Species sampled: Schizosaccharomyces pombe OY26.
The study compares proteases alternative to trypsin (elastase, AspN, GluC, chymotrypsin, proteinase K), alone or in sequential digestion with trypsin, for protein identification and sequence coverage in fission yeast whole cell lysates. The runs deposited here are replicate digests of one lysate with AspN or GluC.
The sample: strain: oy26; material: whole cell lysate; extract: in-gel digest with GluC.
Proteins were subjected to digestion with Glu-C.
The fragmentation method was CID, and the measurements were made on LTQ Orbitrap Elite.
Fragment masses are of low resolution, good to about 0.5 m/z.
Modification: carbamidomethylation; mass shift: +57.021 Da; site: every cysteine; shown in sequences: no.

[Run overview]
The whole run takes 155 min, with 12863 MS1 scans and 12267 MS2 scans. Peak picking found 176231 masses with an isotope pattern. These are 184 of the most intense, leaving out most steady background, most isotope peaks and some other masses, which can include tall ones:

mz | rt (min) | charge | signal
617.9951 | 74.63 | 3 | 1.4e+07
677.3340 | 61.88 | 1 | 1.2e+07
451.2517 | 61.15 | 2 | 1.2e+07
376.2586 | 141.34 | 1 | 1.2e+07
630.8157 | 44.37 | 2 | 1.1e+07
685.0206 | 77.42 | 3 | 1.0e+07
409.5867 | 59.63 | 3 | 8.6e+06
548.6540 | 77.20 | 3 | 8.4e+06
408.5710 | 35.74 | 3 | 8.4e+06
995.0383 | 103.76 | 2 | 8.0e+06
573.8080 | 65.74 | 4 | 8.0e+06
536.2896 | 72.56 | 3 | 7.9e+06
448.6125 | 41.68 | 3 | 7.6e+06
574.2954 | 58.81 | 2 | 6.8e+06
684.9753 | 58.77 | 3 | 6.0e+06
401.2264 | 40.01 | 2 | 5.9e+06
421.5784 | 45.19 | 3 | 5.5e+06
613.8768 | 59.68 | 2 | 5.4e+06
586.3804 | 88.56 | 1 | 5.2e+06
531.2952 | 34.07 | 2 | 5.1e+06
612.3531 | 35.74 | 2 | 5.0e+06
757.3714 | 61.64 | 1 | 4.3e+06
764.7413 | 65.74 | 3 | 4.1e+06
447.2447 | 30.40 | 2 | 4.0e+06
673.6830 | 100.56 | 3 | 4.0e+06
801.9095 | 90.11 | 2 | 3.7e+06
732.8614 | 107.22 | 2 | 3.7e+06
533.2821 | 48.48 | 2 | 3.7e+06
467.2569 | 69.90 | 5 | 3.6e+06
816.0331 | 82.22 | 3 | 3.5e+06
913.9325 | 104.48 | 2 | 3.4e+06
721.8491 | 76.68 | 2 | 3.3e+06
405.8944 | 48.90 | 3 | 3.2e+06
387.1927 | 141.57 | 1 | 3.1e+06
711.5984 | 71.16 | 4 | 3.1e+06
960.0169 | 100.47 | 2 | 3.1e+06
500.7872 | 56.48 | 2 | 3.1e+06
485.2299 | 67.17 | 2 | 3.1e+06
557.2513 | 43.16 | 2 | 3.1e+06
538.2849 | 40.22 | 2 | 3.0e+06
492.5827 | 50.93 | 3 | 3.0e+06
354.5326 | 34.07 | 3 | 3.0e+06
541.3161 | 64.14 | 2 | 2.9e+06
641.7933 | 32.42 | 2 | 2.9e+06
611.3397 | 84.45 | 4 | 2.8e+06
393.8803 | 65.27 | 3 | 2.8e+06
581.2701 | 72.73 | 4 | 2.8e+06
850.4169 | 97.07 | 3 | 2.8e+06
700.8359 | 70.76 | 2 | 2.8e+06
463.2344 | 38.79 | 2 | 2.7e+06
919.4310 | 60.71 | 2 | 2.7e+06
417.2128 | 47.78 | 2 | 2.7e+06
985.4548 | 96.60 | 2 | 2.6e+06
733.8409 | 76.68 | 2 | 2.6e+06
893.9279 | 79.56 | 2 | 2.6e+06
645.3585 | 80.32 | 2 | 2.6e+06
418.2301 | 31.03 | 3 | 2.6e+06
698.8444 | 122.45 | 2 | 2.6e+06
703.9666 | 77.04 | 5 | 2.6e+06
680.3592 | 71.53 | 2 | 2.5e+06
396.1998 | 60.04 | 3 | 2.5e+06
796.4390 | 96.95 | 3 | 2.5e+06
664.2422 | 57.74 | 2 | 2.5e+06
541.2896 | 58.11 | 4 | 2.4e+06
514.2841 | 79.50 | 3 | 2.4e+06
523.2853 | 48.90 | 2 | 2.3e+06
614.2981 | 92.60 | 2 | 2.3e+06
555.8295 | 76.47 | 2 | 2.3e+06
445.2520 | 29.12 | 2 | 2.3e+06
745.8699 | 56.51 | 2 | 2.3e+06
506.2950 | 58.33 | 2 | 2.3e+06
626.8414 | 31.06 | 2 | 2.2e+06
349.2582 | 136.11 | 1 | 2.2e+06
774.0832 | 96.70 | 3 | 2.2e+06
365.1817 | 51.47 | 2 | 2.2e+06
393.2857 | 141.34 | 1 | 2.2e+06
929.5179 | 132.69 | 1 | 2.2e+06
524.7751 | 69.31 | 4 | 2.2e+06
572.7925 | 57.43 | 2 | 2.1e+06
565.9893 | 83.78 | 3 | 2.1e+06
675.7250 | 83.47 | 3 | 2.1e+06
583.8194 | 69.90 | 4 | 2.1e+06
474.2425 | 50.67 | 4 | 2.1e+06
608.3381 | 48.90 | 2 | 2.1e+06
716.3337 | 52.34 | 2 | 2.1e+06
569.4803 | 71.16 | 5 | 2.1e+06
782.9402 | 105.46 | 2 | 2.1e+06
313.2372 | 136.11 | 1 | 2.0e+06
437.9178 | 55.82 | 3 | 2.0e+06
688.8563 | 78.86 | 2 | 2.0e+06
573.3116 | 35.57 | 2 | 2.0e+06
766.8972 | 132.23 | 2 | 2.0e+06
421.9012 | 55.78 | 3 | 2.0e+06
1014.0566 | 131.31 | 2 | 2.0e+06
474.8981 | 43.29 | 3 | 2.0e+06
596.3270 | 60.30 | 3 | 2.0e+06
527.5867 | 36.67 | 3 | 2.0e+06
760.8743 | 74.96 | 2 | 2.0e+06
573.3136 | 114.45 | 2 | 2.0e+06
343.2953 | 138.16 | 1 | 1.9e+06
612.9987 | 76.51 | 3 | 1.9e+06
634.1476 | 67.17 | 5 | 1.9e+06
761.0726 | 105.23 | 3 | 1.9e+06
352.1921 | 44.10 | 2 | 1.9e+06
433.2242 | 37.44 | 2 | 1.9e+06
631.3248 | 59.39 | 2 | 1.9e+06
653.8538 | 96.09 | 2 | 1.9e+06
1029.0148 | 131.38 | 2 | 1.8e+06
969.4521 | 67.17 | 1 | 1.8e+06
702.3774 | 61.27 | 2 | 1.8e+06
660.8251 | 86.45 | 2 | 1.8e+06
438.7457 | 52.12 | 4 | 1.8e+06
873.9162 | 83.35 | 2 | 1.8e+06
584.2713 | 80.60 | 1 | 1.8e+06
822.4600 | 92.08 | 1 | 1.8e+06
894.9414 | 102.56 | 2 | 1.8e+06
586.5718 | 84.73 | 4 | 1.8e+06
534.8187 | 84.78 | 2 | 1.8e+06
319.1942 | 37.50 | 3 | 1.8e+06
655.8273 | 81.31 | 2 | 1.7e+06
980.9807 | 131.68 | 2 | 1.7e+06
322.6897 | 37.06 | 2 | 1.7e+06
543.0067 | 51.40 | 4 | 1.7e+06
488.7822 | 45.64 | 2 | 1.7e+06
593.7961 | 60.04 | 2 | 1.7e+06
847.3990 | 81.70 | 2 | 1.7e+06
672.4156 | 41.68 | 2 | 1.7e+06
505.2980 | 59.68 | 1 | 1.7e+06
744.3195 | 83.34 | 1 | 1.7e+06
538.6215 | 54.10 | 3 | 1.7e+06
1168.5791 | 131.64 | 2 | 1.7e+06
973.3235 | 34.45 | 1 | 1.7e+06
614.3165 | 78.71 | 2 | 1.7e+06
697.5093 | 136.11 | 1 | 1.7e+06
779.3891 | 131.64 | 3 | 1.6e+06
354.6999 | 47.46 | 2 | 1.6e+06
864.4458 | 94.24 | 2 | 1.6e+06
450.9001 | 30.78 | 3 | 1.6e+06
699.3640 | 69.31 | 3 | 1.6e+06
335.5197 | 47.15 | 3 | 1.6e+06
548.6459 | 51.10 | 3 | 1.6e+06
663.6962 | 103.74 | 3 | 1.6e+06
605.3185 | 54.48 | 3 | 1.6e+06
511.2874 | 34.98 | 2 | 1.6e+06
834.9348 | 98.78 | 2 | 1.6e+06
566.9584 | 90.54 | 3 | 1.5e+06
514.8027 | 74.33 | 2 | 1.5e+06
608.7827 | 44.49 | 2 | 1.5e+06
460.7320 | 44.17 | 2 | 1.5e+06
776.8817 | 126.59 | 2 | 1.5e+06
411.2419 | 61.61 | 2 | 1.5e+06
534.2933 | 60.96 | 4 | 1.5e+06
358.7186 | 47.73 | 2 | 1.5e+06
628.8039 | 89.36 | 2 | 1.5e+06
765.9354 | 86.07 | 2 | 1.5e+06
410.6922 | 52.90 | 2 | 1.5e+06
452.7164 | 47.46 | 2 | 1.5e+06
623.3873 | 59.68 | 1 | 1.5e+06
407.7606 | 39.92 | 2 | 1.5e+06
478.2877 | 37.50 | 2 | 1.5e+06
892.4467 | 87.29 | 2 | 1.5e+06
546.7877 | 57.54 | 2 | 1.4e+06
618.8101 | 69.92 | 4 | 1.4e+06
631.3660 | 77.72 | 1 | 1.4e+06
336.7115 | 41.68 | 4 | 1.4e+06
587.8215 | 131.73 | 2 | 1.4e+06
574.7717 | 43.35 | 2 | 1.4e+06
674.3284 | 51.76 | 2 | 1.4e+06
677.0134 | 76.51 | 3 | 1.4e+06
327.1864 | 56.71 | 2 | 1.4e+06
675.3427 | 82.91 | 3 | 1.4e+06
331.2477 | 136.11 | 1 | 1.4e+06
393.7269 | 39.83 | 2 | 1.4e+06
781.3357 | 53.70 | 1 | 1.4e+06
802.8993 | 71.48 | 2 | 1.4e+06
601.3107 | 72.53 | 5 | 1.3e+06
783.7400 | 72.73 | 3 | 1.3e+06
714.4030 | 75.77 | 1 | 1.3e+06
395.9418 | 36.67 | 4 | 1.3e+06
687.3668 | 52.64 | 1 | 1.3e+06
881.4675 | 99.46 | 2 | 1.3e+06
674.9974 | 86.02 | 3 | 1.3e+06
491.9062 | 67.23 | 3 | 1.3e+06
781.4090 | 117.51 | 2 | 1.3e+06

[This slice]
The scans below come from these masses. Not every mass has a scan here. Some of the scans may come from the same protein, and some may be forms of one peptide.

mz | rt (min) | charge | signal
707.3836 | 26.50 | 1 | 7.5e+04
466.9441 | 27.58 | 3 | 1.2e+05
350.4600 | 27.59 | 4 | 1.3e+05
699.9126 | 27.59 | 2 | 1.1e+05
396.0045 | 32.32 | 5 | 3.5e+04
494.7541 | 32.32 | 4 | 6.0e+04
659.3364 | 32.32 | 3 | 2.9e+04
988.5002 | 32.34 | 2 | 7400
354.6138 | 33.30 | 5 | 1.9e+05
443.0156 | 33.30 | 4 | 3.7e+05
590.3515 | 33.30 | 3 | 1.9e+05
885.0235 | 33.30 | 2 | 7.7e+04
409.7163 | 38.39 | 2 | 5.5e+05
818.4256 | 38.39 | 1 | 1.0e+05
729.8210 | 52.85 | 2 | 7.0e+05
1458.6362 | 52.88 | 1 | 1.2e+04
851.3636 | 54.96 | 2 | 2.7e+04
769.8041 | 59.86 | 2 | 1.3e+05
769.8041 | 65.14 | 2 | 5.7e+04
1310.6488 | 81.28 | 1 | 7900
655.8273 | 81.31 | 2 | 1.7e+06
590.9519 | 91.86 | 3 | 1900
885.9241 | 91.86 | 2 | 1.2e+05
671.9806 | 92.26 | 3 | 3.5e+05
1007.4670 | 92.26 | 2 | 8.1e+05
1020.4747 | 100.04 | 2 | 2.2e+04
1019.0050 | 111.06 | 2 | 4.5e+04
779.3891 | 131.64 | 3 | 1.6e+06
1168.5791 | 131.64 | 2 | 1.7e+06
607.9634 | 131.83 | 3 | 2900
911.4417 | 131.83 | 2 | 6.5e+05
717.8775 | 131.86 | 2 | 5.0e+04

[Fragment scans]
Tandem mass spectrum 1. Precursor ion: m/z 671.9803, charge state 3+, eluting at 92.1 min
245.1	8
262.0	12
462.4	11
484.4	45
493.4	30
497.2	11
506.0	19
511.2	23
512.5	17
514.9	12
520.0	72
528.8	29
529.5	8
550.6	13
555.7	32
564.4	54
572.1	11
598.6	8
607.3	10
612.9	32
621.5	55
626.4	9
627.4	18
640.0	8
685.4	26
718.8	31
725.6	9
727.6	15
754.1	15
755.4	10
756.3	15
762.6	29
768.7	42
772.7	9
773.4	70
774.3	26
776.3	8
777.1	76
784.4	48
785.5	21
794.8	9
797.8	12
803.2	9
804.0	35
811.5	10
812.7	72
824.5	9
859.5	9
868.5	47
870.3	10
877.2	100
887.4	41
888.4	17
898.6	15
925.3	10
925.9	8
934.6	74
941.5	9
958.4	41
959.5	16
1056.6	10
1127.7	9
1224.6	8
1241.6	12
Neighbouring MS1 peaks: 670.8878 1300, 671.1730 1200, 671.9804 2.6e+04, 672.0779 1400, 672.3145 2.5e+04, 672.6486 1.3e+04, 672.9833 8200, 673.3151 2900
Match: RGWGDLVNSAANPDVAENE
P(correct): 99%
Source protein: Ribosome-associated protein oga1 (oga1, O42914)
Ion assignments:
y2 +NE	262.0
y4 +AE	462.4
y7 +PDV	773.4
y8 +N	887.4
y9 +A	958.4
b5	572.1
b6 +L	685.4
b7 +V	784.4
b8 +N	898.6
b9^2+ +S	493.4
b10 +A	1056.6
b10^2+	528.8
b11^2+ +A	564.4
b12 +N	1241.6
b12^2+	621.5
b14^2+ +PD	727.6
b15^2+ +V	777.1
b16^2+ +A	812.7
b17^2+ +E	877.2
y2-17	245.1
y8-17	870.3
b9-18^2+	484.4
b10-18^2+	520.0
b12-17	1224.6
y7 isotope	774.3
b7 isotope	785.5
y8 isotope	888.4
y9 isotope	959.5

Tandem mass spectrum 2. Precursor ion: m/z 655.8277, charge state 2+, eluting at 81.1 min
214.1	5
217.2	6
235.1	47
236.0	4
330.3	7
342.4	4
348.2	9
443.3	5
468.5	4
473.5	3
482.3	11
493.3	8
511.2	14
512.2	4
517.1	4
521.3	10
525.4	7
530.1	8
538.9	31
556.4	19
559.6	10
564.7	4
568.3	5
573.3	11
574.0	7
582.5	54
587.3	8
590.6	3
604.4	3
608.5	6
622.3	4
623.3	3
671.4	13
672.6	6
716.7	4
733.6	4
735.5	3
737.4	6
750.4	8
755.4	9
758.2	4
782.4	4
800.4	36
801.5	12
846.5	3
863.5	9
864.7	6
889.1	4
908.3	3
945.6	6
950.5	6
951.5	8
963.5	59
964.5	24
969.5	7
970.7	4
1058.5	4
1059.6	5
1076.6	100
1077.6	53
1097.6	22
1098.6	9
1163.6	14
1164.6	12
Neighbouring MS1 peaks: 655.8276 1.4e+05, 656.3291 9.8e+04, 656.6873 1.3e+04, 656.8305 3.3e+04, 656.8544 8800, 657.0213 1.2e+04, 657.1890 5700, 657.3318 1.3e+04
Match: NVKTLDEYLSE
P(correct): 99%
Source protein: Ribosome-associated protein oga1 (oga1, O42914)
Ion assignments:
y2 +SE	235.1
y3 +L	348.2
y4 +Y	511.2
y6 +DE	755.4
y8 +TL	969.5
y9 +K	1097.6
b2 +NV	214.1
b4 +KT	443.3
b5 +L	556.4
b6 +D	671.4
b7 +E	800.4
b8 +Y	963.5
b8^2+	482.3
b9 +L	1076.6
b9^2+	538.9
b10 +S	1163.6
b10^2+	582.5
y2-18	217.2
y3-18	330.3
y4-18	493.3
y5-18	622.3
y6-18	737.4
y8-18	951.5
b7-18	782.4
b8-18	945.6
b9-18	1058.5
b9-17	1059.6
b10-18^2+	573.3
y4 isotope	512.2
b6 isotope	672.6
b7 isotope	801.5
b8 isotope	964.5
b9 isotope	1077.6
y9 isotope	1098.6
b10 isotope	1164.6

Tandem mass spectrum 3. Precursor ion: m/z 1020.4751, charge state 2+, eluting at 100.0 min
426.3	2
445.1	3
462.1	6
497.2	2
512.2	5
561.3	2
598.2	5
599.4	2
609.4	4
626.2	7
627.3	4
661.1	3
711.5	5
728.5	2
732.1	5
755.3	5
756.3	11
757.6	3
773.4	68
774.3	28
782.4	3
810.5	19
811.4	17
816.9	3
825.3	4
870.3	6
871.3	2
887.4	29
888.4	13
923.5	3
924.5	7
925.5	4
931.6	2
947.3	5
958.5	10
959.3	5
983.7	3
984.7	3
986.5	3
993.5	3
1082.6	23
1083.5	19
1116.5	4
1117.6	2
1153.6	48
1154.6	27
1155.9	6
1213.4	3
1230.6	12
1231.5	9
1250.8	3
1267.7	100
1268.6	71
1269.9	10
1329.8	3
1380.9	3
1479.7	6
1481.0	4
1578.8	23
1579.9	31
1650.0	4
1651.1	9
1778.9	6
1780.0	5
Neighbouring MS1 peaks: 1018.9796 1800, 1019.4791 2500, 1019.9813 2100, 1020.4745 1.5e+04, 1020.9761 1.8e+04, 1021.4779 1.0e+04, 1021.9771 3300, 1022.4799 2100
Against scan 1, this peptide measures about 26.02 Da heavier. Shared peaks include scan 1's y4, y7, y8 and y9. Moved by the same mass: scan 1's b5 to 598.2, b6 to 711.5, b7 to 810.5, b8 to 924.5, b10 to 1082.6.
Match: [Delta:H(2)C(2)]-RGWGDLVNSAANPDVAENE
P(correct): 80%
Source protein: Ribosome-associated protein oga1 (oga1, O42914), if the peptide is right
Ion assignments:
y4	462.1
y5 +V	561.3
y7 +PD	773.4
y8 +N	887.4
y9 +A	958.5
y11 +SA	1116.5
y12 +N	1230.6
b3 +[Delta:H(2)C(2)]-RGW	426.3
b5 +GD	598.2
b6 +L	711.5
b7 +V	810.5
b8 +N	924.5
b10 +SA	1082.6
b11 +A	1153.6
b12 +N	1267.7
b14 +PD	1479.7
b15 +V	1578.8
b16 +A	1650.0
b17 +E	1778.9
y4-17	445.1
y7-18	755.3
y7-17	756.3
y12-17	1213.4
b9-18	993.5
b12-17	1250.8
b5 isotope	599.4
y7 isotope	774.3
y8 isotope	888.4
b8 isotope	925.5
y9 isotope	959.3
b10 isotope	1083.5
y11 isotope	1117.6
b11 isotope	1154.6
y12 isotope	1231.5
b12 isotope	1268.6
b17 isotope	1780.0

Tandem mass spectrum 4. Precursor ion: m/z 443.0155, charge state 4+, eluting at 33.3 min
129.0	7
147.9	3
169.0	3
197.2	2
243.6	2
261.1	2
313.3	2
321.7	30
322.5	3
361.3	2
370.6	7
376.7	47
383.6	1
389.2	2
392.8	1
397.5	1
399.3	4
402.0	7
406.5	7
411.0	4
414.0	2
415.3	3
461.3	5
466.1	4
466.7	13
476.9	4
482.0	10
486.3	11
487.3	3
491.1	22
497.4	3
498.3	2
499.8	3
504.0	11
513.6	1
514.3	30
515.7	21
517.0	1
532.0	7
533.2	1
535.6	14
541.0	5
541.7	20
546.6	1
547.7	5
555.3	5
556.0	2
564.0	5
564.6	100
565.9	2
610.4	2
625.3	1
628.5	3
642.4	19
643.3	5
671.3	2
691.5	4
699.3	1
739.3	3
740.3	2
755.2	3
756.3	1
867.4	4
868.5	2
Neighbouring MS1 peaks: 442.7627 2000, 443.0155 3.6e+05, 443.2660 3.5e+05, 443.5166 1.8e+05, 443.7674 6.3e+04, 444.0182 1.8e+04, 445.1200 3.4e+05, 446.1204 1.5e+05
Match: RKSAAKPVGRTVEKLE
P(correct): 99%
Source protein: Ribosome-associated protein oga1 (oga1, O42914)
Ion assignments:
y1 +E	147.9
y2 +L	261.1
y3 +K	389.2
y9^2+	515.7
y10^2+ +P	564.6
y10^3+	376.7
y11^2+ +K	628.5
b5	514.3
b6 +K	642.4
b6^2+	321.7
b7 +P	739.3
b14^2+	755.2
b14^3+	504.0
b15^3+ +L	541.7
a5	486.3
y8^2+ or y13^3+	466.7
b6 isotope	643.3
b7 isotope	740.3

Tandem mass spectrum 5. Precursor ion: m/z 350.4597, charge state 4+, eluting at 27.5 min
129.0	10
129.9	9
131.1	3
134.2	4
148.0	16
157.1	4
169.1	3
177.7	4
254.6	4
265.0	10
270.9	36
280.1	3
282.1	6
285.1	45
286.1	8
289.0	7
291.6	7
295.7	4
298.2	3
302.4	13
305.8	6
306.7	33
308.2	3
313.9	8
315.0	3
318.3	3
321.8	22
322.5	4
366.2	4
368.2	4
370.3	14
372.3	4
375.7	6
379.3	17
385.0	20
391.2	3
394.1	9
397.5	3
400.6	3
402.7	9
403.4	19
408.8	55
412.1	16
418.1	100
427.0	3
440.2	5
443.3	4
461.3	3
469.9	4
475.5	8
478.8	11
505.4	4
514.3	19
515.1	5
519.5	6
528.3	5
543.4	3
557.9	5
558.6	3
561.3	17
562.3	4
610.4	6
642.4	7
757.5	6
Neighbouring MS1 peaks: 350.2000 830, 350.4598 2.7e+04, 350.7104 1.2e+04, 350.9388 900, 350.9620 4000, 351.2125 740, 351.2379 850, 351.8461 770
Compared with scan 4, this peptide measures about 370.22 Da lighter. Shared peaks include that scan's b6 and y1. Moved by the same mass, divided by the ion's charge: that scan's b15^3+ to 418.1 (b12^3+ here), y10^2+ to 379.3 (y7^2+ here).
Match: RKSAAKPVGRTVE
P(correct): 99%
Source protein: Ribosome-associated protein oga1 (oga1, O42914)
Ion assignments:
y1 +E	148.0
y5	561.3
y7 +PV	757.5
y7^2+	379.3
y9^2+ +AK	478.8
y11^2+ +SA	557.9
b2 +RK	285.1
b6	642.4
b11^3+	385.0
b12^3+ +V	418.1
a1	129.0
b6^2+ or y6-18^2+	321.8
b7^2+ or y7-18^2+	370.3
b5 or y10^2+	514.3
y5 isotope	562.3

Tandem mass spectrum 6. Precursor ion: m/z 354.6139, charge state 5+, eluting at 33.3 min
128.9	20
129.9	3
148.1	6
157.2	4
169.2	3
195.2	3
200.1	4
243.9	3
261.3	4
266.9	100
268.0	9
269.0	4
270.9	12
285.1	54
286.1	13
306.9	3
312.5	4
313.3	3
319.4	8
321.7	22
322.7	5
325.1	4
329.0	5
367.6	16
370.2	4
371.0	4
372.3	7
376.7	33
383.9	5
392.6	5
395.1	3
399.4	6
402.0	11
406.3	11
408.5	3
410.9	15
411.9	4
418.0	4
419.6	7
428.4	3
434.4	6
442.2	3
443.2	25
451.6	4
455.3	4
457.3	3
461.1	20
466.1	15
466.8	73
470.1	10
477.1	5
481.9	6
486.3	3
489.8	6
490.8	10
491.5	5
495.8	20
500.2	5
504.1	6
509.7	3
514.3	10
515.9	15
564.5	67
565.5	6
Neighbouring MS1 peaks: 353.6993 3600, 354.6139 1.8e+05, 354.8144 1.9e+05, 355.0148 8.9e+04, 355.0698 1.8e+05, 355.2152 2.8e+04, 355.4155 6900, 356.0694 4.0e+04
Same neutral mass as scan 4, at another charge and at about the same time. Shared peaks include scan 4's b5, b6^2+, y1, y9^2+, y10^2+ and y10^3+.
Match: RKSAAKPVGRTVEKLE
P(correct): 99%
Source protein: Ribosome-associated protein oga1 (oga1, O42914)
Ion assignments:
y1 +E	148.1
y8^2+	466.1
y9^2+ +V	515.9
y10^2+ +P	564.5
y10^3+	376.7
y14^3+	495.8
b2 +RK	285.1
b4 +SA	443.2
b5 +A	514.3
b6^2+ +K	321.7
b8-18^2+	410.9
a1	128.9

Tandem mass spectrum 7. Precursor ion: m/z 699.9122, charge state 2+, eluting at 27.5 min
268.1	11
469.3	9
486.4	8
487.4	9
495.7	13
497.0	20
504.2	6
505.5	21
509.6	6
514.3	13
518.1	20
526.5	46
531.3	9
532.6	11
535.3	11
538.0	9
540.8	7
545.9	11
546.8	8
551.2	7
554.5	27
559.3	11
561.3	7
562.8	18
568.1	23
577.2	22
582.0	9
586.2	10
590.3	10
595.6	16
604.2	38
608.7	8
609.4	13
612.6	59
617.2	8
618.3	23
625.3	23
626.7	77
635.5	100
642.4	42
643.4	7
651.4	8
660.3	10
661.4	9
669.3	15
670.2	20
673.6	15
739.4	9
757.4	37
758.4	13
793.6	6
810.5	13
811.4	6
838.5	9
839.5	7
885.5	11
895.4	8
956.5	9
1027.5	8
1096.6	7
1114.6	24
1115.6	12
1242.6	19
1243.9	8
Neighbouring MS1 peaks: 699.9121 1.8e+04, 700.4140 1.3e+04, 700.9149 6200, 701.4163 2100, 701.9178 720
The same neutral mass as scan 5, at another charge and at about the same time. The peaks in common include scan 5's b6, y5 and y7.
Match: RKSAAKPVGRTVE
P(correct): 99%
Source protein: Ribosome-associated protein oga1 (oga1, O42914)
Ion assignments:
y4	504.2
y5 +G	561.3
y6 +V	660.3
y7 +P	757.4
y8 +K	885.5
y9 +A	956.5
y10 +A	1027.5
y11 +S	1114.6
y12 +K	1242.6
b5	514.3
b6 +K	642.4
b7 +P	739.4
b8 +V	838.5
b9 +G	895.4
b10^2+ +R	526.5
b12^2+ +TV	626.7
y11-18	1096.6
b2-17	268.1
b6-17	625.3
y7 isotope	758.4
y11 isotope	1115.6

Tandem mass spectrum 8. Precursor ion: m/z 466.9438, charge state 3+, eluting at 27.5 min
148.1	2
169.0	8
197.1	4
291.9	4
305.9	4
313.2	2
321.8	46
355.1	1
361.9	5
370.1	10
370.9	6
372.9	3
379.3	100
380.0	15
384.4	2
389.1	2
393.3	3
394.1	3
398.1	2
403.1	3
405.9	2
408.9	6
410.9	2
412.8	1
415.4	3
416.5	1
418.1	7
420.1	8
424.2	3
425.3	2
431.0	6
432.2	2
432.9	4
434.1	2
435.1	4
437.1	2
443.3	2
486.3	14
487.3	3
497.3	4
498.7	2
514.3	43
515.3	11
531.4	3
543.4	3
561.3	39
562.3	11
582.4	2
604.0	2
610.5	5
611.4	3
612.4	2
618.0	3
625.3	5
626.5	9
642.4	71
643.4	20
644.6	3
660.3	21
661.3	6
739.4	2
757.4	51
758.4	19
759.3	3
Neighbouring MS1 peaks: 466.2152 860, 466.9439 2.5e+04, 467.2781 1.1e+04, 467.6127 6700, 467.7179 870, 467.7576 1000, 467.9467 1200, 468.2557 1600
The same neutral mass as scan 5, at another charge and at about the same time. The peaks in common include scan 5's b6, y5, y7 and y7^2+.
Match: RKSAAKPVGRTVE
P(correct): 99%
Source protein: Ribosome-associated protein oga1 (oga1, O42914)
Ion assignments:
y5	561.3
y6 +V	660.3
y7 +P	757.4
y7^2+	379.3
b6	642.4
b6^2+	321.8
b7 +P	739.4
b8^2+ +V	420.1
b12^2+	626.5
b5-17	497.3
b7^2+ or y7-18^2+	370.1
a5 or y4-18	486.3
b5 or y10^2+	514.3
y5 isotope	562.3
b6 isotope	643.4
y6 isotope	661.3
y7 isotope	758.4

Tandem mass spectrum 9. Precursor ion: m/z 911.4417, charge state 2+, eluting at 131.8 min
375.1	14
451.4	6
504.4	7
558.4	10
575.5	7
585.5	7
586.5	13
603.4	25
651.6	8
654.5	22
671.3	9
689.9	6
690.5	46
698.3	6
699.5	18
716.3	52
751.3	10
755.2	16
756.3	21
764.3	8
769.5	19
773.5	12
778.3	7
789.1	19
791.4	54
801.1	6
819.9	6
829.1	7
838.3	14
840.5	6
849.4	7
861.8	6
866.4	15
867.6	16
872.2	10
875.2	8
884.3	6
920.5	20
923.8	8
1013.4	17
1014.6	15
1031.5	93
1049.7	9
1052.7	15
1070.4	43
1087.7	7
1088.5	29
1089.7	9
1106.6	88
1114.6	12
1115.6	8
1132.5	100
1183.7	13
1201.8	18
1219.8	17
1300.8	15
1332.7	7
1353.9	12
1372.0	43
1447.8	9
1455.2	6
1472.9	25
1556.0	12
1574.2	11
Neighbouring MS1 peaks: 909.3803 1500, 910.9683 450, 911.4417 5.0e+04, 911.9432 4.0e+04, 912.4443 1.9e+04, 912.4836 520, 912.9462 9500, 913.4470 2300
Match: NLFDLLGEETPAATTTE
P(correct): 99%
Source protein: Ribosome-associated protein oga1 (oga1, O42914)
Ion assignments:
y4	451.4
y7 +PAA	690.5
y8 +T	791.4
y9 +E	920.5
y10 +E	1049.7
y11 +G	1106.6
y12 +L	1219.8
y13 +L	1332.7
y14 +D	1447.8
b3 +NLF	375.1
b5 +DL	603.4
b6 +L	716.3
b7 +G	773.5
b9 +EE	1031.5
b10 +T	1132.5
b12 +PA	1300.8
b13 +A	1372.0
b14 +T	1472.9
y5-18	504.4
y11-18	1088.5
b5-18	585.5
b5-17	586.5
b6-18	698.3
b6-17	699.5
b7-17	756.3
b8-18	884.3
b10-18	1114.6
b15-18	1556.0
a11 or y12-18	1201.8
y11-18 isotope	1089.7

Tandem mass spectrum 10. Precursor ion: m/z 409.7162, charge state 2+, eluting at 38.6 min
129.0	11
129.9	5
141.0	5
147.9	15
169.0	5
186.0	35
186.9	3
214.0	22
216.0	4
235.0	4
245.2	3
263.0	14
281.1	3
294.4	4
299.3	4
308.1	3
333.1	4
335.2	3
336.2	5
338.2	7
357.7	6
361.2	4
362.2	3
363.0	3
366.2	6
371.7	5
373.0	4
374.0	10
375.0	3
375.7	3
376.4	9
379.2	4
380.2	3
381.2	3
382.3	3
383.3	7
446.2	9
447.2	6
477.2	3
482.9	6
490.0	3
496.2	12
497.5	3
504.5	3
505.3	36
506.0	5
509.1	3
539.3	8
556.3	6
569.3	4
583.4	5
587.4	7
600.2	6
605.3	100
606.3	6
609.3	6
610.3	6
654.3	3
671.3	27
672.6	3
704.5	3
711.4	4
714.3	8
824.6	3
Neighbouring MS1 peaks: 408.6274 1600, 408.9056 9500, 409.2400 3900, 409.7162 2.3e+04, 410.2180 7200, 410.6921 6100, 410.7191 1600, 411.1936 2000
Against scan 2, the neutral mass is about 492.22 Da lighter. The peaks in common include scan 2's b2, b5 and b6. Shifted by that mass: scan 2's y6 to 263.0 (y2 here), y8 to 477.2 (y4 here), y9 to 605.3 (y5 here).
Match: NVKTLDE
P(correct): 99%
Source protein: Ribosome-associated protein oga1 (oga1, O42914)
Ion assignments:
y1 +E	147.9
y2 +D	263.0
y3 +L	376.4
y4 +T	477.2
y5 +K	605.3
b2 +NV	214.0
b5 +KTL	556.3
b6 +D	671.3
b5-17	539.3
b6-17	654.3
a2	186.0
y5 isotope	606.3

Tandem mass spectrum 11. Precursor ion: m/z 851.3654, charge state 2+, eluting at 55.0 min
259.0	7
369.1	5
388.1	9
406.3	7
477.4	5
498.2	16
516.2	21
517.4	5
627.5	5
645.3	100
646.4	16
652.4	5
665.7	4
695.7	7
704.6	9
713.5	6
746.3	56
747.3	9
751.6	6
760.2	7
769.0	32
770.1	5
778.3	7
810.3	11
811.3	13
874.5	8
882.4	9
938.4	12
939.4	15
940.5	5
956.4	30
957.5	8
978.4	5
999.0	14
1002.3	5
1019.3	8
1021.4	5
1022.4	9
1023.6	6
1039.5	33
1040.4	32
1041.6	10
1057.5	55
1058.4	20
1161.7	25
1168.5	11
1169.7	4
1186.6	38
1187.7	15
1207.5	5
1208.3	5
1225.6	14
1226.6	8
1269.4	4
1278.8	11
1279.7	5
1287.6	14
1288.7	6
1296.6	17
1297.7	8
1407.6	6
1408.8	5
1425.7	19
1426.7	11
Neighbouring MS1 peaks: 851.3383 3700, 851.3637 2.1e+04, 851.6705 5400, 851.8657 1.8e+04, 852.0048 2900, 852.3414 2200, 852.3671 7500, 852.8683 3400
Match: NEGNTPSGAQTPAAEEE
P(correct): 99%
Source protein: Ribosome-associated protein oga1 (oga1, O42914)
Ion assignments:
y3 +EEE	406.3
y4 +A	477.4
y6 +PA	645.3
y7 +T	746.3
y8 +Q	874.5
y10 +GA	1002.3
y12 +PS	1186.6
y13 +T	1287.6
b5	516.2
b10	956.4
b11 +T	1057.5
b13 +PA	1225.6
b14 +A	1296.6
b15 +E	1425.7
y3-18	388.1
y12-18	1168.5
b5-18	498.2
b9-18	810.3
b9-17	811.3
b10-18	938.4
b10-17	939.4
b11-18	1039.5
b13-18	1207.5
b15-18	1407.6
b5 isotope	517.4
y6 isotope	646.4
y7 isotope	747.3
b10-17 isotope	940.5
b10 isotope	957.5
b11 isotope	1058.4
y12 isotope	1187.7
b13 isotope	1226.6
y13 isotope	1288.7
b14 isotope	1297.7
b15-18 isotope	1408.8
b15 isotope	1426.7

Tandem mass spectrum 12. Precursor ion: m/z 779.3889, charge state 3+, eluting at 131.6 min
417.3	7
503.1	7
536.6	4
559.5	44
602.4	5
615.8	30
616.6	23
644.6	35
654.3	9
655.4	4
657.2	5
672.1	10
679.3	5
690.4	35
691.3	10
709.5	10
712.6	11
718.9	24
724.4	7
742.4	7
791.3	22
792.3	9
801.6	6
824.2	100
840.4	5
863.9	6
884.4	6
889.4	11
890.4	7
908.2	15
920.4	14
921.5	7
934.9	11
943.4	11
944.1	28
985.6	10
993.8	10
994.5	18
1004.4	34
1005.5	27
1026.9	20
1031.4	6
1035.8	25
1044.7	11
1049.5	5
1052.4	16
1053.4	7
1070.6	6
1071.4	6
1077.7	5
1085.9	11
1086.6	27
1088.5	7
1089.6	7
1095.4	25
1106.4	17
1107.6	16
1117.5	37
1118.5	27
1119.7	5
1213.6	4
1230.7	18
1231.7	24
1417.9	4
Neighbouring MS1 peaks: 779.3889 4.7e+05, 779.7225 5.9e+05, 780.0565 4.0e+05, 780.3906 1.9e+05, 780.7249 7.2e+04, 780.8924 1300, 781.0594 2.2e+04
Relative to scan 9, the neutral mass is about 514.28 Da heavier. The peaks in common include that scan's y7, y8, y9, y10 and y11. Shifted by that mass: that scan's b3 to 889.4 (b8 here), b5 to 1117.5 (b10 here), b6 to 1230.7 (b11 here).
Match: [Acetyl]-SVASKNLFDLLGEETPAATTTE
P(correct): 99%
Source protein: Ribosome-associated protein oga1 (oga1, O42914)
Ion assignments:
y7	690.4
y8 +T	791.3
y9 +E	920.4
y10 +E	1049.5
y11 +G	1106.4
b7	742.4
b8 +F	889.4
b9 +D	1004.4
b10 +L	1117.5
b10^2+	559.5
b11 +L	1230.7
b11^2+	615.8
b12^2+ +G	644.6
b15^2+ +EET	824.2
b17^2+ +PA	908.2
b18^2+ +A	943.4
b19^2+ +T	994.5
b20^2+ +T	1044.7
y10-18	1031.4
y11-18	1088.5
b7-18	724.4
b11-17	1213.6
b21-18^2+	1085.9
y7 isotope	691.3
y8 isotope	792.3
b8 isotope	890.4
y9 isotope	921.5
b9 isotope	1005.5
b10 isotope	1118.5

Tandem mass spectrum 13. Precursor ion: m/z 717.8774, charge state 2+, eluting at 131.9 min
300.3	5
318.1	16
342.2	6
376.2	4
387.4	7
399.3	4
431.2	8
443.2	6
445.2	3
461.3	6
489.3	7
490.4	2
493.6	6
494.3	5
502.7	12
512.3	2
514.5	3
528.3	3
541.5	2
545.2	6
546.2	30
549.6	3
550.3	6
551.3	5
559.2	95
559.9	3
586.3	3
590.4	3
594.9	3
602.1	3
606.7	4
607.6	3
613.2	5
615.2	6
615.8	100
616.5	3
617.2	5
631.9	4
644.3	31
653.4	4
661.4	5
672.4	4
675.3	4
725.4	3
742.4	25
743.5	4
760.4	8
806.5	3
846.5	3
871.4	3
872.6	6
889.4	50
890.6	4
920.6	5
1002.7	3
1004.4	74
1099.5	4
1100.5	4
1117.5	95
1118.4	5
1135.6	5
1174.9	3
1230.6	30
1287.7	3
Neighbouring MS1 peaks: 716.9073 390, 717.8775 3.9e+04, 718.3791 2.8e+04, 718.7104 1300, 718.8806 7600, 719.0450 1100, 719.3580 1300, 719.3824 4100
Relative to scan 12, this peptide measures about 901.40 Da lighter. Shared peaks include that scan's b7, b8, b9, b10, b11 and b11^2+.
Match: [Acetyl]-SVASKNLFDLLGE
P(correct): 99%
Source protein: Ribosome-associated protein oga1 (oga1, O42914)
Ion assignments:
y3 +LGE	318.1
y4 +L	431.2
y5 +D	546.2
y10	1135.6
y12^2+ +VA	653.4
b7	742.4
b8 +F	889.4
b9 +D	1004.4
b9^2+	502.7
b10 +L	1117.5
b11 +L	1230.6
b11^2+	615.8
y6-18	675.3
b7-17	725.4
b8-18	871.4
b10-18	1099.5
b10^2+ or y10-18^2+	559.2
b12^2+ or y12-18^2+	644.3
b7 isotope	743.5

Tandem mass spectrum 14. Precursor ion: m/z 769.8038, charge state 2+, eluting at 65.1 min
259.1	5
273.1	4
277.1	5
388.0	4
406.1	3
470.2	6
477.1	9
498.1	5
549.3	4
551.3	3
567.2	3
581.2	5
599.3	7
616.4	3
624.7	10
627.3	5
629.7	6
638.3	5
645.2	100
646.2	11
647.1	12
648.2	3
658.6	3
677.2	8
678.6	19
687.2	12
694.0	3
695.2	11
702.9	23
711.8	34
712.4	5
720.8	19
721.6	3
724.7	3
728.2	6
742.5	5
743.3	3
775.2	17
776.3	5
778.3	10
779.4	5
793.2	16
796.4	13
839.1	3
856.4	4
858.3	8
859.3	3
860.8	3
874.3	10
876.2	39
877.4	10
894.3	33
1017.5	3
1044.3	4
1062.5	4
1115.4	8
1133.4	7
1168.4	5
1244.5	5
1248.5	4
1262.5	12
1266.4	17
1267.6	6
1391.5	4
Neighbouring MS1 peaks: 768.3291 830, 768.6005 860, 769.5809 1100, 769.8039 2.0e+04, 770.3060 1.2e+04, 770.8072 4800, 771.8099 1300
Against scan 11, this peptide measures about 163.12 Da lighter. Recurring here: that scan's y3, y4, y6 and y8. Moved by the same mass: scan 11's b10 to 793.2 (b8 here), b11 to 894.3 (b9 here), b14 to 1133.4 (b12 here), b15 to 1262.5 (b13 here).
Match: GNTPS[Phospho]GAQTPAAEEE
P(correct): 90%
Lower-ranked matches: GNT[Phospho]PSGAQTPAAEEE - 5%
The peaks do not settle the modification site.
Source protein: Ribosome-associated protein oga1 (oga1, O42914)
Ion assignments (top candidate):
y2 +EE	277.1
y3 +E	406.1
y4 +A	477.1
y6 +PA	645.2
y8 +QT	874.3
y12	1266.4
b3 +GNT	273.1
b8	793.2
b9 +T	894.3
b12 +PAA	1133.4
b13 +E	1262.5
b14 +E	1391.5
y2-18	259.1
y3-18	388.0
y7-18	728.2
y8-18	856.4
y12-98	1168.4
y12-18	1248.5
b7-98	567.2
b7-18	647.1
b8-98	695.2
b8-18	775.2
b9-98	796.4
b9-18	876.2
b11-18	1044.3
b12-18	1115.4
b13-18	1244.5
parent-98^2+	720.8
y6 isotope	646.2
y12 isotope	1267.6

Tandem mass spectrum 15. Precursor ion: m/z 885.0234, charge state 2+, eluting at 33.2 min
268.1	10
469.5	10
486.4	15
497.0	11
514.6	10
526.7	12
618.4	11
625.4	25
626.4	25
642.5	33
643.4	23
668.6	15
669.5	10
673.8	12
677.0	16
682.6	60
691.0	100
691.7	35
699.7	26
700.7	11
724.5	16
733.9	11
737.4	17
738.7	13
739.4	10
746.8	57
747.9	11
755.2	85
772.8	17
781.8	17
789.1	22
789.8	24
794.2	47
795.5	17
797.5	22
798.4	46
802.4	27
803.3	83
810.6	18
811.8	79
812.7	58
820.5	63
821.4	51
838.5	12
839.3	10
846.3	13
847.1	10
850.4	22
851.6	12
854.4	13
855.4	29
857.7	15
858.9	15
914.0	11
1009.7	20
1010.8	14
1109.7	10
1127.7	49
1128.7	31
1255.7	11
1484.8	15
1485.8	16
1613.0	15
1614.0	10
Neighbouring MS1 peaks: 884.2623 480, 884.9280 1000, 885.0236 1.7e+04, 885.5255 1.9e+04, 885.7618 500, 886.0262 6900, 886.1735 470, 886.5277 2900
The same neutral mass as scan 4, in a different charge state and at about the same time. Shared peaks include scan 4's b5, b6, b7 and b14^2+.
Match: RKSAAKPVGRTVEKLE
P(correct): 99%
Source protein: Ribosome-associated protein oga1 (oga1, O42914)
Ion assignments:
y10	1127.7
y11 +K	1255.7
y13^2+ +AA	699.7
y14 +S	1484.8
y15 +K	1613.0
b5	514.6
b6 +K	642.5
b7 +P	739.4
b8 +V	838.5
b12^2+	626.4
b13^2+ +E	691.0
b14^2+ +K	755.2
b15^2+ +L	811.8
y10-18	1109.7
b2-17	268.1
b6-17	625.4
b8-18	820.5
a5	486.4
a8	810.6
y10 isotope	1128.7
y14 isotope	1485.8
y15 isotope	1614.0

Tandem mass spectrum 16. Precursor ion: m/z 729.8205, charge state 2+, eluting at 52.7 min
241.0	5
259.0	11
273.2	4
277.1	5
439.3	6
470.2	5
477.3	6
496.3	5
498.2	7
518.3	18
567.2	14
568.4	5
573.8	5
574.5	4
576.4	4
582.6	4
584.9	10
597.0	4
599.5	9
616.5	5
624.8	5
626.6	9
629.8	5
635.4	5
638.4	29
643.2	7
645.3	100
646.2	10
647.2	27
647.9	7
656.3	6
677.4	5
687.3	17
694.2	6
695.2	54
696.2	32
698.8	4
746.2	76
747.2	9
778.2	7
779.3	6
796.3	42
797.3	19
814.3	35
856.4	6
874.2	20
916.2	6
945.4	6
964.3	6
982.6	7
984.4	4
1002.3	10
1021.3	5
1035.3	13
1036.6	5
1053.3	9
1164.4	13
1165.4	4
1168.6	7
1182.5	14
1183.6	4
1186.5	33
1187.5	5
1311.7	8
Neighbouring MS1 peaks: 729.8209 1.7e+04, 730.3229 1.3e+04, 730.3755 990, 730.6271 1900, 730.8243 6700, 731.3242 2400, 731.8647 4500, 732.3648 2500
Compared with scan 14, the neutral mass is about 79.97 Da lighter. Recurring here: scan 14's y2, y6 and y8. Shifted by that mass: scan 14's b9 to 814.3, b12 to 1053.3, b13 to 1182.5, y12 to 1186.5.
Match: GNTPSGAQTPAAEEE
P(correct): 99%
Source protein: Ribosome-associated protein oga1 (oga1, O42914)
Ion assignments:
y2 +EE	277.1
y6	645.3
y7 +T	746.2
y8 +Q	874.2
y9 +A	945.4
y10 +G	1002.3
y12 +PS	1186.5
b9	814.3
b12 +PAA	1053.3
b13 +E	1182.5
y2-18	259.0
y8-18	856.4
y10-18	984.4
y12-18	1168.6
b7-18	567.2
b8-18	695.2
b9-18	796.3
b11-18	964.3
b12-18	1035.3
b13-18	1164.4
y6 isotope	646.2
b8-18 isotope	696.2
y7 isotope	747.2
b13 isotope	1183.6
y12 isotope	1187.5

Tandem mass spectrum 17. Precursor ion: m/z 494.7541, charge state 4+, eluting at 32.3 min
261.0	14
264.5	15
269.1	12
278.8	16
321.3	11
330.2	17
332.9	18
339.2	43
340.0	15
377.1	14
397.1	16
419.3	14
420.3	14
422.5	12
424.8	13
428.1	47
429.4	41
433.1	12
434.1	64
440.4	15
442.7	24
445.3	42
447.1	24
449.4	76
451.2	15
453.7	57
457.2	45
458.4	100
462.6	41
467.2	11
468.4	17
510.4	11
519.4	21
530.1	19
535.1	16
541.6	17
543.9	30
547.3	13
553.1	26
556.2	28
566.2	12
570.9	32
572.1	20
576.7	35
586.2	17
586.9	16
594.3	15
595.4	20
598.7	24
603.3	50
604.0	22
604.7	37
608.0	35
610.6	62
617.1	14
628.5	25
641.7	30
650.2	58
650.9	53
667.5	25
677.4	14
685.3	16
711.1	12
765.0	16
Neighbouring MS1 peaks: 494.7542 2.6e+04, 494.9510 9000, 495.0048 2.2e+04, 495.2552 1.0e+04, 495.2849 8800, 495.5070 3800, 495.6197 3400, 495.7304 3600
Match: FDRHSQTGRVDTKKATE
P(correct): 99%
Source protein: Ribosome-associated protein oga1 (oga1, O42914)
Ion assignments:
y6	677.4
y11^2+	603.3
y12^2+ +Q	667.5
y13^2+ +S	711.1
b3 +FDR	419.3
b4 +H	556.2
b4^2+	278.8
b11^2+	650.2
b11^3+	434.1
b13^2+ +TK	765.0
y10^2+ or b14^3+	553.1
y16^3+ or b16^3+	610.6

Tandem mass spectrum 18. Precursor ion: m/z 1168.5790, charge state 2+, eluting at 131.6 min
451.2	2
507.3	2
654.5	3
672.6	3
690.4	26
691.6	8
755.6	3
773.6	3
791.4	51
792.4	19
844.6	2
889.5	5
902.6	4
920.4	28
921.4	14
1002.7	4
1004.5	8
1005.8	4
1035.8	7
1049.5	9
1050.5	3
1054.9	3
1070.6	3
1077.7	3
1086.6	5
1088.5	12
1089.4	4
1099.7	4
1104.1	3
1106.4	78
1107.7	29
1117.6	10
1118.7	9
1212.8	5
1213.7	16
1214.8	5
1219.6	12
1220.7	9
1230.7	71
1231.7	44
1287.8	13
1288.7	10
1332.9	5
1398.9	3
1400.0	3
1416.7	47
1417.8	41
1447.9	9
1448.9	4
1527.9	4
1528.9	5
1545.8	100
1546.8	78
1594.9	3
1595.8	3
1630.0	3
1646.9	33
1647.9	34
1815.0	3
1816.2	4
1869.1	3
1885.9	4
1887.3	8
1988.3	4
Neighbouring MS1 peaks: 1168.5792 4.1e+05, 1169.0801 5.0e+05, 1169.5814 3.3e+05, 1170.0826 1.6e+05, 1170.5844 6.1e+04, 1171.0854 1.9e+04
The same neutral mass as scan 12, in a different charge state and at about the same time. The peaks in common include scan 12's b9, b10, b11, y7, y8, y9, y10 and y11.
Match: [Acetyl]-SVASKNLFDLLGEETPAATTTE
P(correct): 98%
Source protein: Ribosome-associated protein oga1 (oga1, O42914)
Ion assignments:
y4	451.2
y7 +PAA	690.4
y8 +T	791.4
y9 +E	920.4
y10 +E	1049.5
y11 +G	1106.4
y12 +L	1219.6
y15 +FDL	1594.9
y21^2+	1104.1
b8	889.5
b9 +D	1004.5
b10 +L	1117.6
b11 +L	1230.7
b12 +G	1287.8
b13 +E	1416.7
b14 +E	1545.8
b15 +T	1646.9
b17 +PA	1815.0
b18 +A	1885.9
y11-18	1088.5
b10-18	1099.7
b11-18	1212.8
b11-17	1213.7
b14-18	1527.9
b14-17	1528.9
b18-17	1869.1
y7 isotope	691.6
y8 isotope	792.4
y9 isotope	921.4
y10 isotope	1050.5
y11-18 isotope	1089.4
b10 isotope	1118.7
b11-17 isotope	1214.8
y12 isotope	1220.7
b11 isotope	1231.7
b12 isotope	1288.7
b13 isotope	1417.8
b14 isotope	1546.8
y15 isotope	1595.8
b15 isotope	1647.9
b17 isotope	1816.2

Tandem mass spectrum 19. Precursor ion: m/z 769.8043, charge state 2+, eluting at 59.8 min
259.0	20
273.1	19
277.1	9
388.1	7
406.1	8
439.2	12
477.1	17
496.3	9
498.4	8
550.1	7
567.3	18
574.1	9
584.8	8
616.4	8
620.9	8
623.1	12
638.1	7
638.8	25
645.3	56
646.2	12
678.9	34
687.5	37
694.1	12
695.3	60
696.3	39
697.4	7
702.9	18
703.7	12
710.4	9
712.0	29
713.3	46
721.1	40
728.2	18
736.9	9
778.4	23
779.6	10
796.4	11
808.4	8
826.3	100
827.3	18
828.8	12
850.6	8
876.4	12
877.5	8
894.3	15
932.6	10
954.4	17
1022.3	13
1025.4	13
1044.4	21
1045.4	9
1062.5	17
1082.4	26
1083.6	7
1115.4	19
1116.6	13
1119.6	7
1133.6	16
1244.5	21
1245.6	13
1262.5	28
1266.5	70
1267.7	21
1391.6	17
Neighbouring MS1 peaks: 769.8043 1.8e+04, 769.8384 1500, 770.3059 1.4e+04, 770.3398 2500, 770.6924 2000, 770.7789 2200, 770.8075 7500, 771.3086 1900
The same precursor as scan 14, but 5 min earlier. A modification may sit on another residue here, which would move the fragments between the two sites. Recurring here: that scan's b12, b13, b14, y2, y3, y4, y6 and y12.
Match: GNTPSGAQT[Phospho]PAAEEE
P(correct): 99%
Source protein: Ribosome-associated protein oga1 (oga1, O42914)
Ion assignments:
y2 +EE	277.1
y3 +E	406.1
y4 +A	477.1
y6 +PA	645.3
y7 +T[Phospho]	826.3
y8 +Q	954.4
y9 +A	1025.4
y10 +G	1082.4
y12 +PS	1266.5
b3 +GNT	273.1
b8	713.3
b9 +T[Phospho]	894.3
b11 +PA	1062.5
b12 +A	1133.6
b13 +E	1262.5
b14 +E	1391.6
y3-18	388.1
y7-18	808.4
b5-18	439.2
b6-18	496.3
b7-18	567.3
b8-18	695.3
b9-98	796.4
b9-18	876.4
b11-18	1044.4
b12-18	1115.4
b13-18	1244.5
parent-98^2+	721.1
y6 isotope	646.2
y7 isotope	827.3
b9-18 isotope	877.5
y10 isotope	1083.6
b12-18 isotope	1116.6
b13-18 isotope	1245.6
y12 isotope	1267.7

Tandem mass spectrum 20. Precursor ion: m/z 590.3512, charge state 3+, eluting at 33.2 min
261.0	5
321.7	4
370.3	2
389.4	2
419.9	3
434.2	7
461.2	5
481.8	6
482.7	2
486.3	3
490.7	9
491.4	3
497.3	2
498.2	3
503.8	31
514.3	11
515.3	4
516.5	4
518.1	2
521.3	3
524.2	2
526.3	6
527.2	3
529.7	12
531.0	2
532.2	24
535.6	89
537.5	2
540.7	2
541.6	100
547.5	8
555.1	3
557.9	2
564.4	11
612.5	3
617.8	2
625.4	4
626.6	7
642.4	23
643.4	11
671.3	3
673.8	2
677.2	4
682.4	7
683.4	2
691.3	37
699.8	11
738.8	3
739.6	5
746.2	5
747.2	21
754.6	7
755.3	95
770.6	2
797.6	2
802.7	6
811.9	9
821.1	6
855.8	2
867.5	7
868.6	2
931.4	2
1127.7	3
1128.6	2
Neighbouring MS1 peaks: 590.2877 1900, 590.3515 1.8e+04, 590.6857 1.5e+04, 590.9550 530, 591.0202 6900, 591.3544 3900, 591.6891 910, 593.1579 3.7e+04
The same neutral mass as scan 15, in a different charge state and at about the same time. Shared peaks include that scan's b6, b7, b12^2+, b13^2+, b14^2+, b15^2+, y10 and y13^2+.
Match: RKSAAKPVGRTVEKLE
P(correct): 99%
Source protein: Ribosome-associated protein oga1 (oga1, O42914)
Ion assignments:
y2 +LE	261.0
y3 +K	389.4
y8	931.4
y10 +PV	1127.7
y10^2+	564.4
y13^2+ +AAK	699.8
b5	514.3
b6 +K	642.4
b7 +P	739.6
b8^2+ +V	419.9
b10^2+ +GR	526.3
b12^2+ +TV	626.6
b13^2+ +E	691.3
b14^2+ +K	755.3
b14^3+	503.8
b15^2+ +L	811.9
b15^3+	541.6
b5-17	497.3
b6-17	625.4
b5 isotope	515.3
b6 isotope	643.4
y10 isotope	1128.6

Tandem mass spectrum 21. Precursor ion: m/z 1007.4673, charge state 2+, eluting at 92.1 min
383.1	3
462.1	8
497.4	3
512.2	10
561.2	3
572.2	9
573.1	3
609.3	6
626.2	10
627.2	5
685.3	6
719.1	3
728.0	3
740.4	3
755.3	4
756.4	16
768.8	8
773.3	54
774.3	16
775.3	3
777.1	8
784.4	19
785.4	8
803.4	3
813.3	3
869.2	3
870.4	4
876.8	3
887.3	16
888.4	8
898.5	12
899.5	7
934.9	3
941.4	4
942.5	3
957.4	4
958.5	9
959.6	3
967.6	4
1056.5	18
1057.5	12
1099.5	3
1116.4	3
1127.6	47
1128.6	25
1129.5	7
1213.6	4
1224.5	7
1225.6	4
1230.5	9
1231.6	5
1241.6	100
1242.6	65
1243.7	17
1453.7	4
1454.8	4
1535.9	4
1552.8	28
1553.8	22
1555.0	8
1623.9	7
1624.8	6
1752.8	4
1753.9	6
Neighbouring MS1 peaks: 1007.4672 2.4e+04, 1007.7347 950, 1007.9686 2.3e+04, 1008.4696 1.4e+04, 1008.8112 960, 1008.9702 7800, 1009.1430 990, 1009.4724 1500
Same neutral mass as scan 1, in a different charge state and at about the same time. Recurring here: that scan's b8, b10, b12, b15^2+, y4, y7, y8 and y9.
Match: RGWGDLVNSAANPDVAENE
P(correct): 99%
Source protein: Ribosome-associated protein oga1 (oga1, O42914)
Ion assignments:
y4	462.1
y5 +V	561.2
y7 +PD	773.3
y8 +N	887.3
y9 +A	958.5
y11 +SA	1116.4
y12 +N	1230.5
b5	572.2
b6 +L	685.3
b7 +V	784.4
b8 +N	898.5
b10 +SA	1056.5
b11 +A	1127.6
b12 +N	1241.6
b14 +PD	1453.7
b15 +V	1552.8
b15^2+	777.1
b16 +A	1623.9
b17 +E	1752.8
y7-18	755.3
y9-17	941.4
b3-17	383.1
b9-18	967.6
b12-17	1224.5
b15-17	1535.9
a9	957.4
a7 or y7-17	756.4
b5 isotope	573.1
y7 isotope	774.3
b7 isotope	785.4
y8 isotope	888.4
b8 isotope	899.5
y9-17 isotope	942.5
y9 isotope	959.6
b10 isotope	1057.5
b11 isotope	1128.6
b12-17 isotope	1225.6
y12 isotope	1231.6
b12 isotope	1242.6
b14 isotope	1454.8
b15 isotope	1553.8
b16 isotope	1624.8

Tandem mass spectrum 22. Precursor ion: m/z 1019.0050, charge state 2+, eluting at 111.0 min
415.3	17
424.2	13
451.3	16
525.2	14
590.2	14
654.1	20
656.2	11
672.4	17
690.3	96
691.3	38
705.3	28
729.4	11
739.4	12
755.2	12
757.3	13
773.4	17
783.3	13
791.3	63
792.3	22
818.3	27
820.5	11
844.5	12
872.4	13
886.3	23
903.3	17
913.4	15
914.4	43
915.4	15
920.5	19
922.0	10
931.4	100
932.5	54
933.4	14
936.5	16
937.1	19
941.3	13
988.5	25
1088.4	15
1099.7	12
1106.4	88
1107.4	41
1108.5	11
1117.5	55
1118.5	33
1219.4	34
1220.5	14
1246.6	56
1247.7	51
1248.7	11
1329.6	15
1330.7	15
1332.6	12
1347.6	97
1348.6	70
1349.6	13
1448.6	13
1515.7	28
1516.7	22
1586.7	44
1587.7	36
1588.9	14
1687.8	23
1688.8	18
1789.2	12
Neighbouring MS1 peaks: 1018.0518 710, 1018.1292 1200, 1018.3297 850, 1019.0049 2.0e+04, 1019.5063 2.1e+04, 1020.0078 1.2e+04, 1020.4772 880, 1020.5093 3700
Against scan 9, this peptide measures about 215.13 Da heavier. Shared peaks include that scan's y4, y7, y8, y9, y11, y12 and y13. Shifted by that mass: scan 9's b3 to 590.2 (b5 here), b5 to 818.3 (b7 here), b6 to 931.4 (b8 here), b7 to 988.5 (b9 here), b9 to 1246.6 (b11 here).
Match: SKNLFDLLGEETPAATTTE
P(correct): 99%
Source protein: Ribosome-associated protein oga1 (oga1, O42914)
Ion assignments:
y4	451.3
y7 +PAA	690.3
y8 +T	791.3
y9 +E	920.5
y11 +GE	1106.4
y12 +L	1219.4
y13 +L	1332.6
b5	590.2
b6 +D	705.3
b7 +L	818.3
b8 +L	931.4
b9 +G	988.5
b10 +E	1117.5
b11 +E	1246.6
b12 +T	1347.6
b14 +PA	1515.7
b15 +A	1586.7
b16 +T	1687.8
b16^2+	844.5
y11-18	1088.4
b8-18	913.4
b8-17	914.4
b12-18	1329.6
y7 isotope	691.3
y8 isotope	792.3
b8-17 isotope	915.4
b8 isotope	932.5
y11 isotope	1107.4
b10 isotope	1118.5
y12 isotope	1220.5
b11 isotope	1247.7
b12-18 isotope	1330.7
b12 isotope	1348.6
b14 isotope	1516.7
b15 isotope	1587.7
b16 isotope	1688.8

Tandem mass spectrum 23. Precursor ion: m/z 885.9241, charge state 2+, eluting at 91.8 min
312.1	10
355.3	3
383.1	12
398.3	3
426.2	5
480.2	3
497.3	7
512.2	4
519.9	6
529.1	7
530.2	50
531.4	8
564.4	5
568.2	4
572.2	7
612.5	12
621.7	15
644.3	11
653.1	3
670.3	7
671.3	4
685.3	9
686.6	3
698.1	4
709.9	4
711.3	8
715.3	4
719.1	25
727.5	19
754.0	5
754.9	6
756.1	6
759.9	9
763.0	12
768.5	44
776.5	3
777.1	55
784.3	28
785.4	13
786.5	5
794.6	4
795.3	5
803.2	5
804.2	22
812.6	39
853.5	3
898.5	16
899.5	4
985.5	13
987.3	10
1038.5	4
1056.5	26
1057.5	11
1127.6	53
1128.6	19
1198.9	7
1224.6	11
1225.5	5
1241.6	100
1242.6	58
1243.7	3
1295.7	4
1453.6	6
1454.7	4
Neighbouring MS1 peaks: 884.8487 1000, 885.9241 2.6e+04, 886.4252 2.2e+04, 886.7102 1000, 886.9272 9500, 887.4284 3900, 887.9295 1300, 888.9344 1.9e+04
Relative to scan 1, the neutral mass is about 243.09 Da lighter. Shared peaks include that scan's b6, b7, b8, b10, b12, b14^2+, b15^2+ and b16^2+. Moved by the same mass: that scan's y7 to 530.2 (y5 here), y8 to 644.3 (y6 here), y9 to 715.3 (y7 here).
Match: RGWGDLVNSAANPDVAE
P(correct): 99%
Source protein: Ribosome-associated protein oga1 (oga1, O42914)
Ion assignments:
y5	530.2
y6 +N	644.3
y7 +A	715.3
y10 +NSA	987.3
b5	572.2
b6 +L	685.3
b7 +V	784.3
b8 +N	898.5
b9 +S	985.5
b10 +A	1056.5
b11 +A	1127.6
b12 +N	1241.6
b14 +PD	1453.6
b14^2+	727.5
b15^2+ +V	777.1
b16^2+ +A	812.6
y5-18	512.2
b3-17	383.1
b10-18	1038.5
b12-17	1224.6
y5 isotope	531.4
b7 isotope	785.4
b8 isotope	899.5
b10 isotope	1057.5
b11 isotope	1128.6
b12-17 isotope	1225.5
b12 isotope	1242.6
b14 isotope	1454.7

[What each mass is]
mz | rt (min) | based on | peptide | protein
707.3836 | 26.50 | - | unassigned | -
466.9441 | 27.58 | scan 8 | RKSAAKPVGRTVE | oga1
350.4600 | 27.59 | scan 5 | RKSAAKPVGRTVE | oga1
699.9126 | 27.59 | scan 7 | RKSAAKPVGRTVE | oga1
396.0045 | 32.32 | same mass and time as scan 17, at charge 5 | FDRHSQTGRVDTKKATE | oga1
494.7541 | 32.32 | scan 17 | FDRHSQTGRVDTKKATE | oga1
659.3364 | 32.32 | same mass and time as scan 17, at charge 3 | FDRHSQTGRVDTKKATE | oga1
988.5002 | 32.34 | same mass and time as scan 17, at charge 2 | FDRHSQTGRVDTKKATE | oga1
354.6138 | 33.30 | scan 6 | RKSAAKPVGRTVEKLE | oga1
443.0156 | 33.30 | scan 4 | RKSAAKPVGRTVEKLE | oga1
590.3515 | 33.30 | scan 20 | RKSAAKPVGRTVEKLE | oga1
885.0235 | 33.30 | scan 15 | RKSAAKPVGRTVEKLE | oga1
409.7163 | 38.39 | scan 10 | NVKTLDE | oga1
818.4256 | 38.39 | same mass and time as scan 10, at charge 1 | NVKTLDE | oga1
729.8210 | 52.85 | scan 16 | GNTPSGAQTPAAEEE | oga1
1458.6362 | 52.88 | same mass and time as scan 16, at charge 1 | GNTPSGAQTPAAEEE | oga1
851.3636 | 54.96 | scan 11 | NEGNTPSGAQTPAAEEE | oga1
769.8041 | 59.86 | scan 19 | GNTPSGAQT[Phospho]PAAEEE | oga1
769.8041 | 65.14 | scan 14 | GNTPS[Phospho]GAQTPAAEEE (site uncertain) | oga1
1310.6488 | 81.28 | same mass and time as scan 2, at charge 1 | NVKTLDEYLSE | oga1
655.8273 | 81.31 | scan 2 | NVKTLDEYLSE | oga1
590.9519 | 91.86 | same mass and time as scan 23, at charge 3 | RGWGDLVNSAANPDVAE | oga1
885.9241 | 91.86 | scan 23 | RGWGDLVNSAANPDVAE | oga1
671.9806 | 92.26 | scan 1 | RGWGDLVNSAANPDVAENE | oga1
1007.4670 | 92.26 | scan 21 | RGWGDLVNSAANPDVAENE | oga1
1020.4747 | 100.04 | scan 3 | [Delta:H(2)C(2)]-RGWGDLVNSAANPDVAENE (uncertain) | oga1, if the peptide is right
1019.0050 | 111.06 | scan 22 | SKNLFDLLGEETPAATTTE | oga1
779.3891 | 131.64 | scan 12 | [Acetyl]-SVASKNLFDLLGEETPAATTTE | oga1
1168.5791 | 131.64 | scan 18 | [Acetyl]-SVASKNLFDLLGEETPAATTTE | oga1
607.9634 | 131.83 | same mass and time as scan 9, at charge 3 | NLFDLLGEETPAATTTE | oga1
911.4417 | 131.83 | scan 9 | NLFDLLGEETPAATTTE | oga1
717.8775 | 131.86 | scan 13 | [Acetyl]-SVASKNLFDLLGE | oga1

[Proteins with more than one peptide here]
- Scans 1, 2, 4, 5, 6, 7, 8, 9, 10, 11, 12, 13, 14, 15, 16, 17, 18, 19, 20, 21, 22 and 23: 13 peptides of Ribosome-associated protein oga1 (oga1, O42914). These scans cover residues 2-23 and 122-199 of its 284 residues. Scan 3 may belong here too.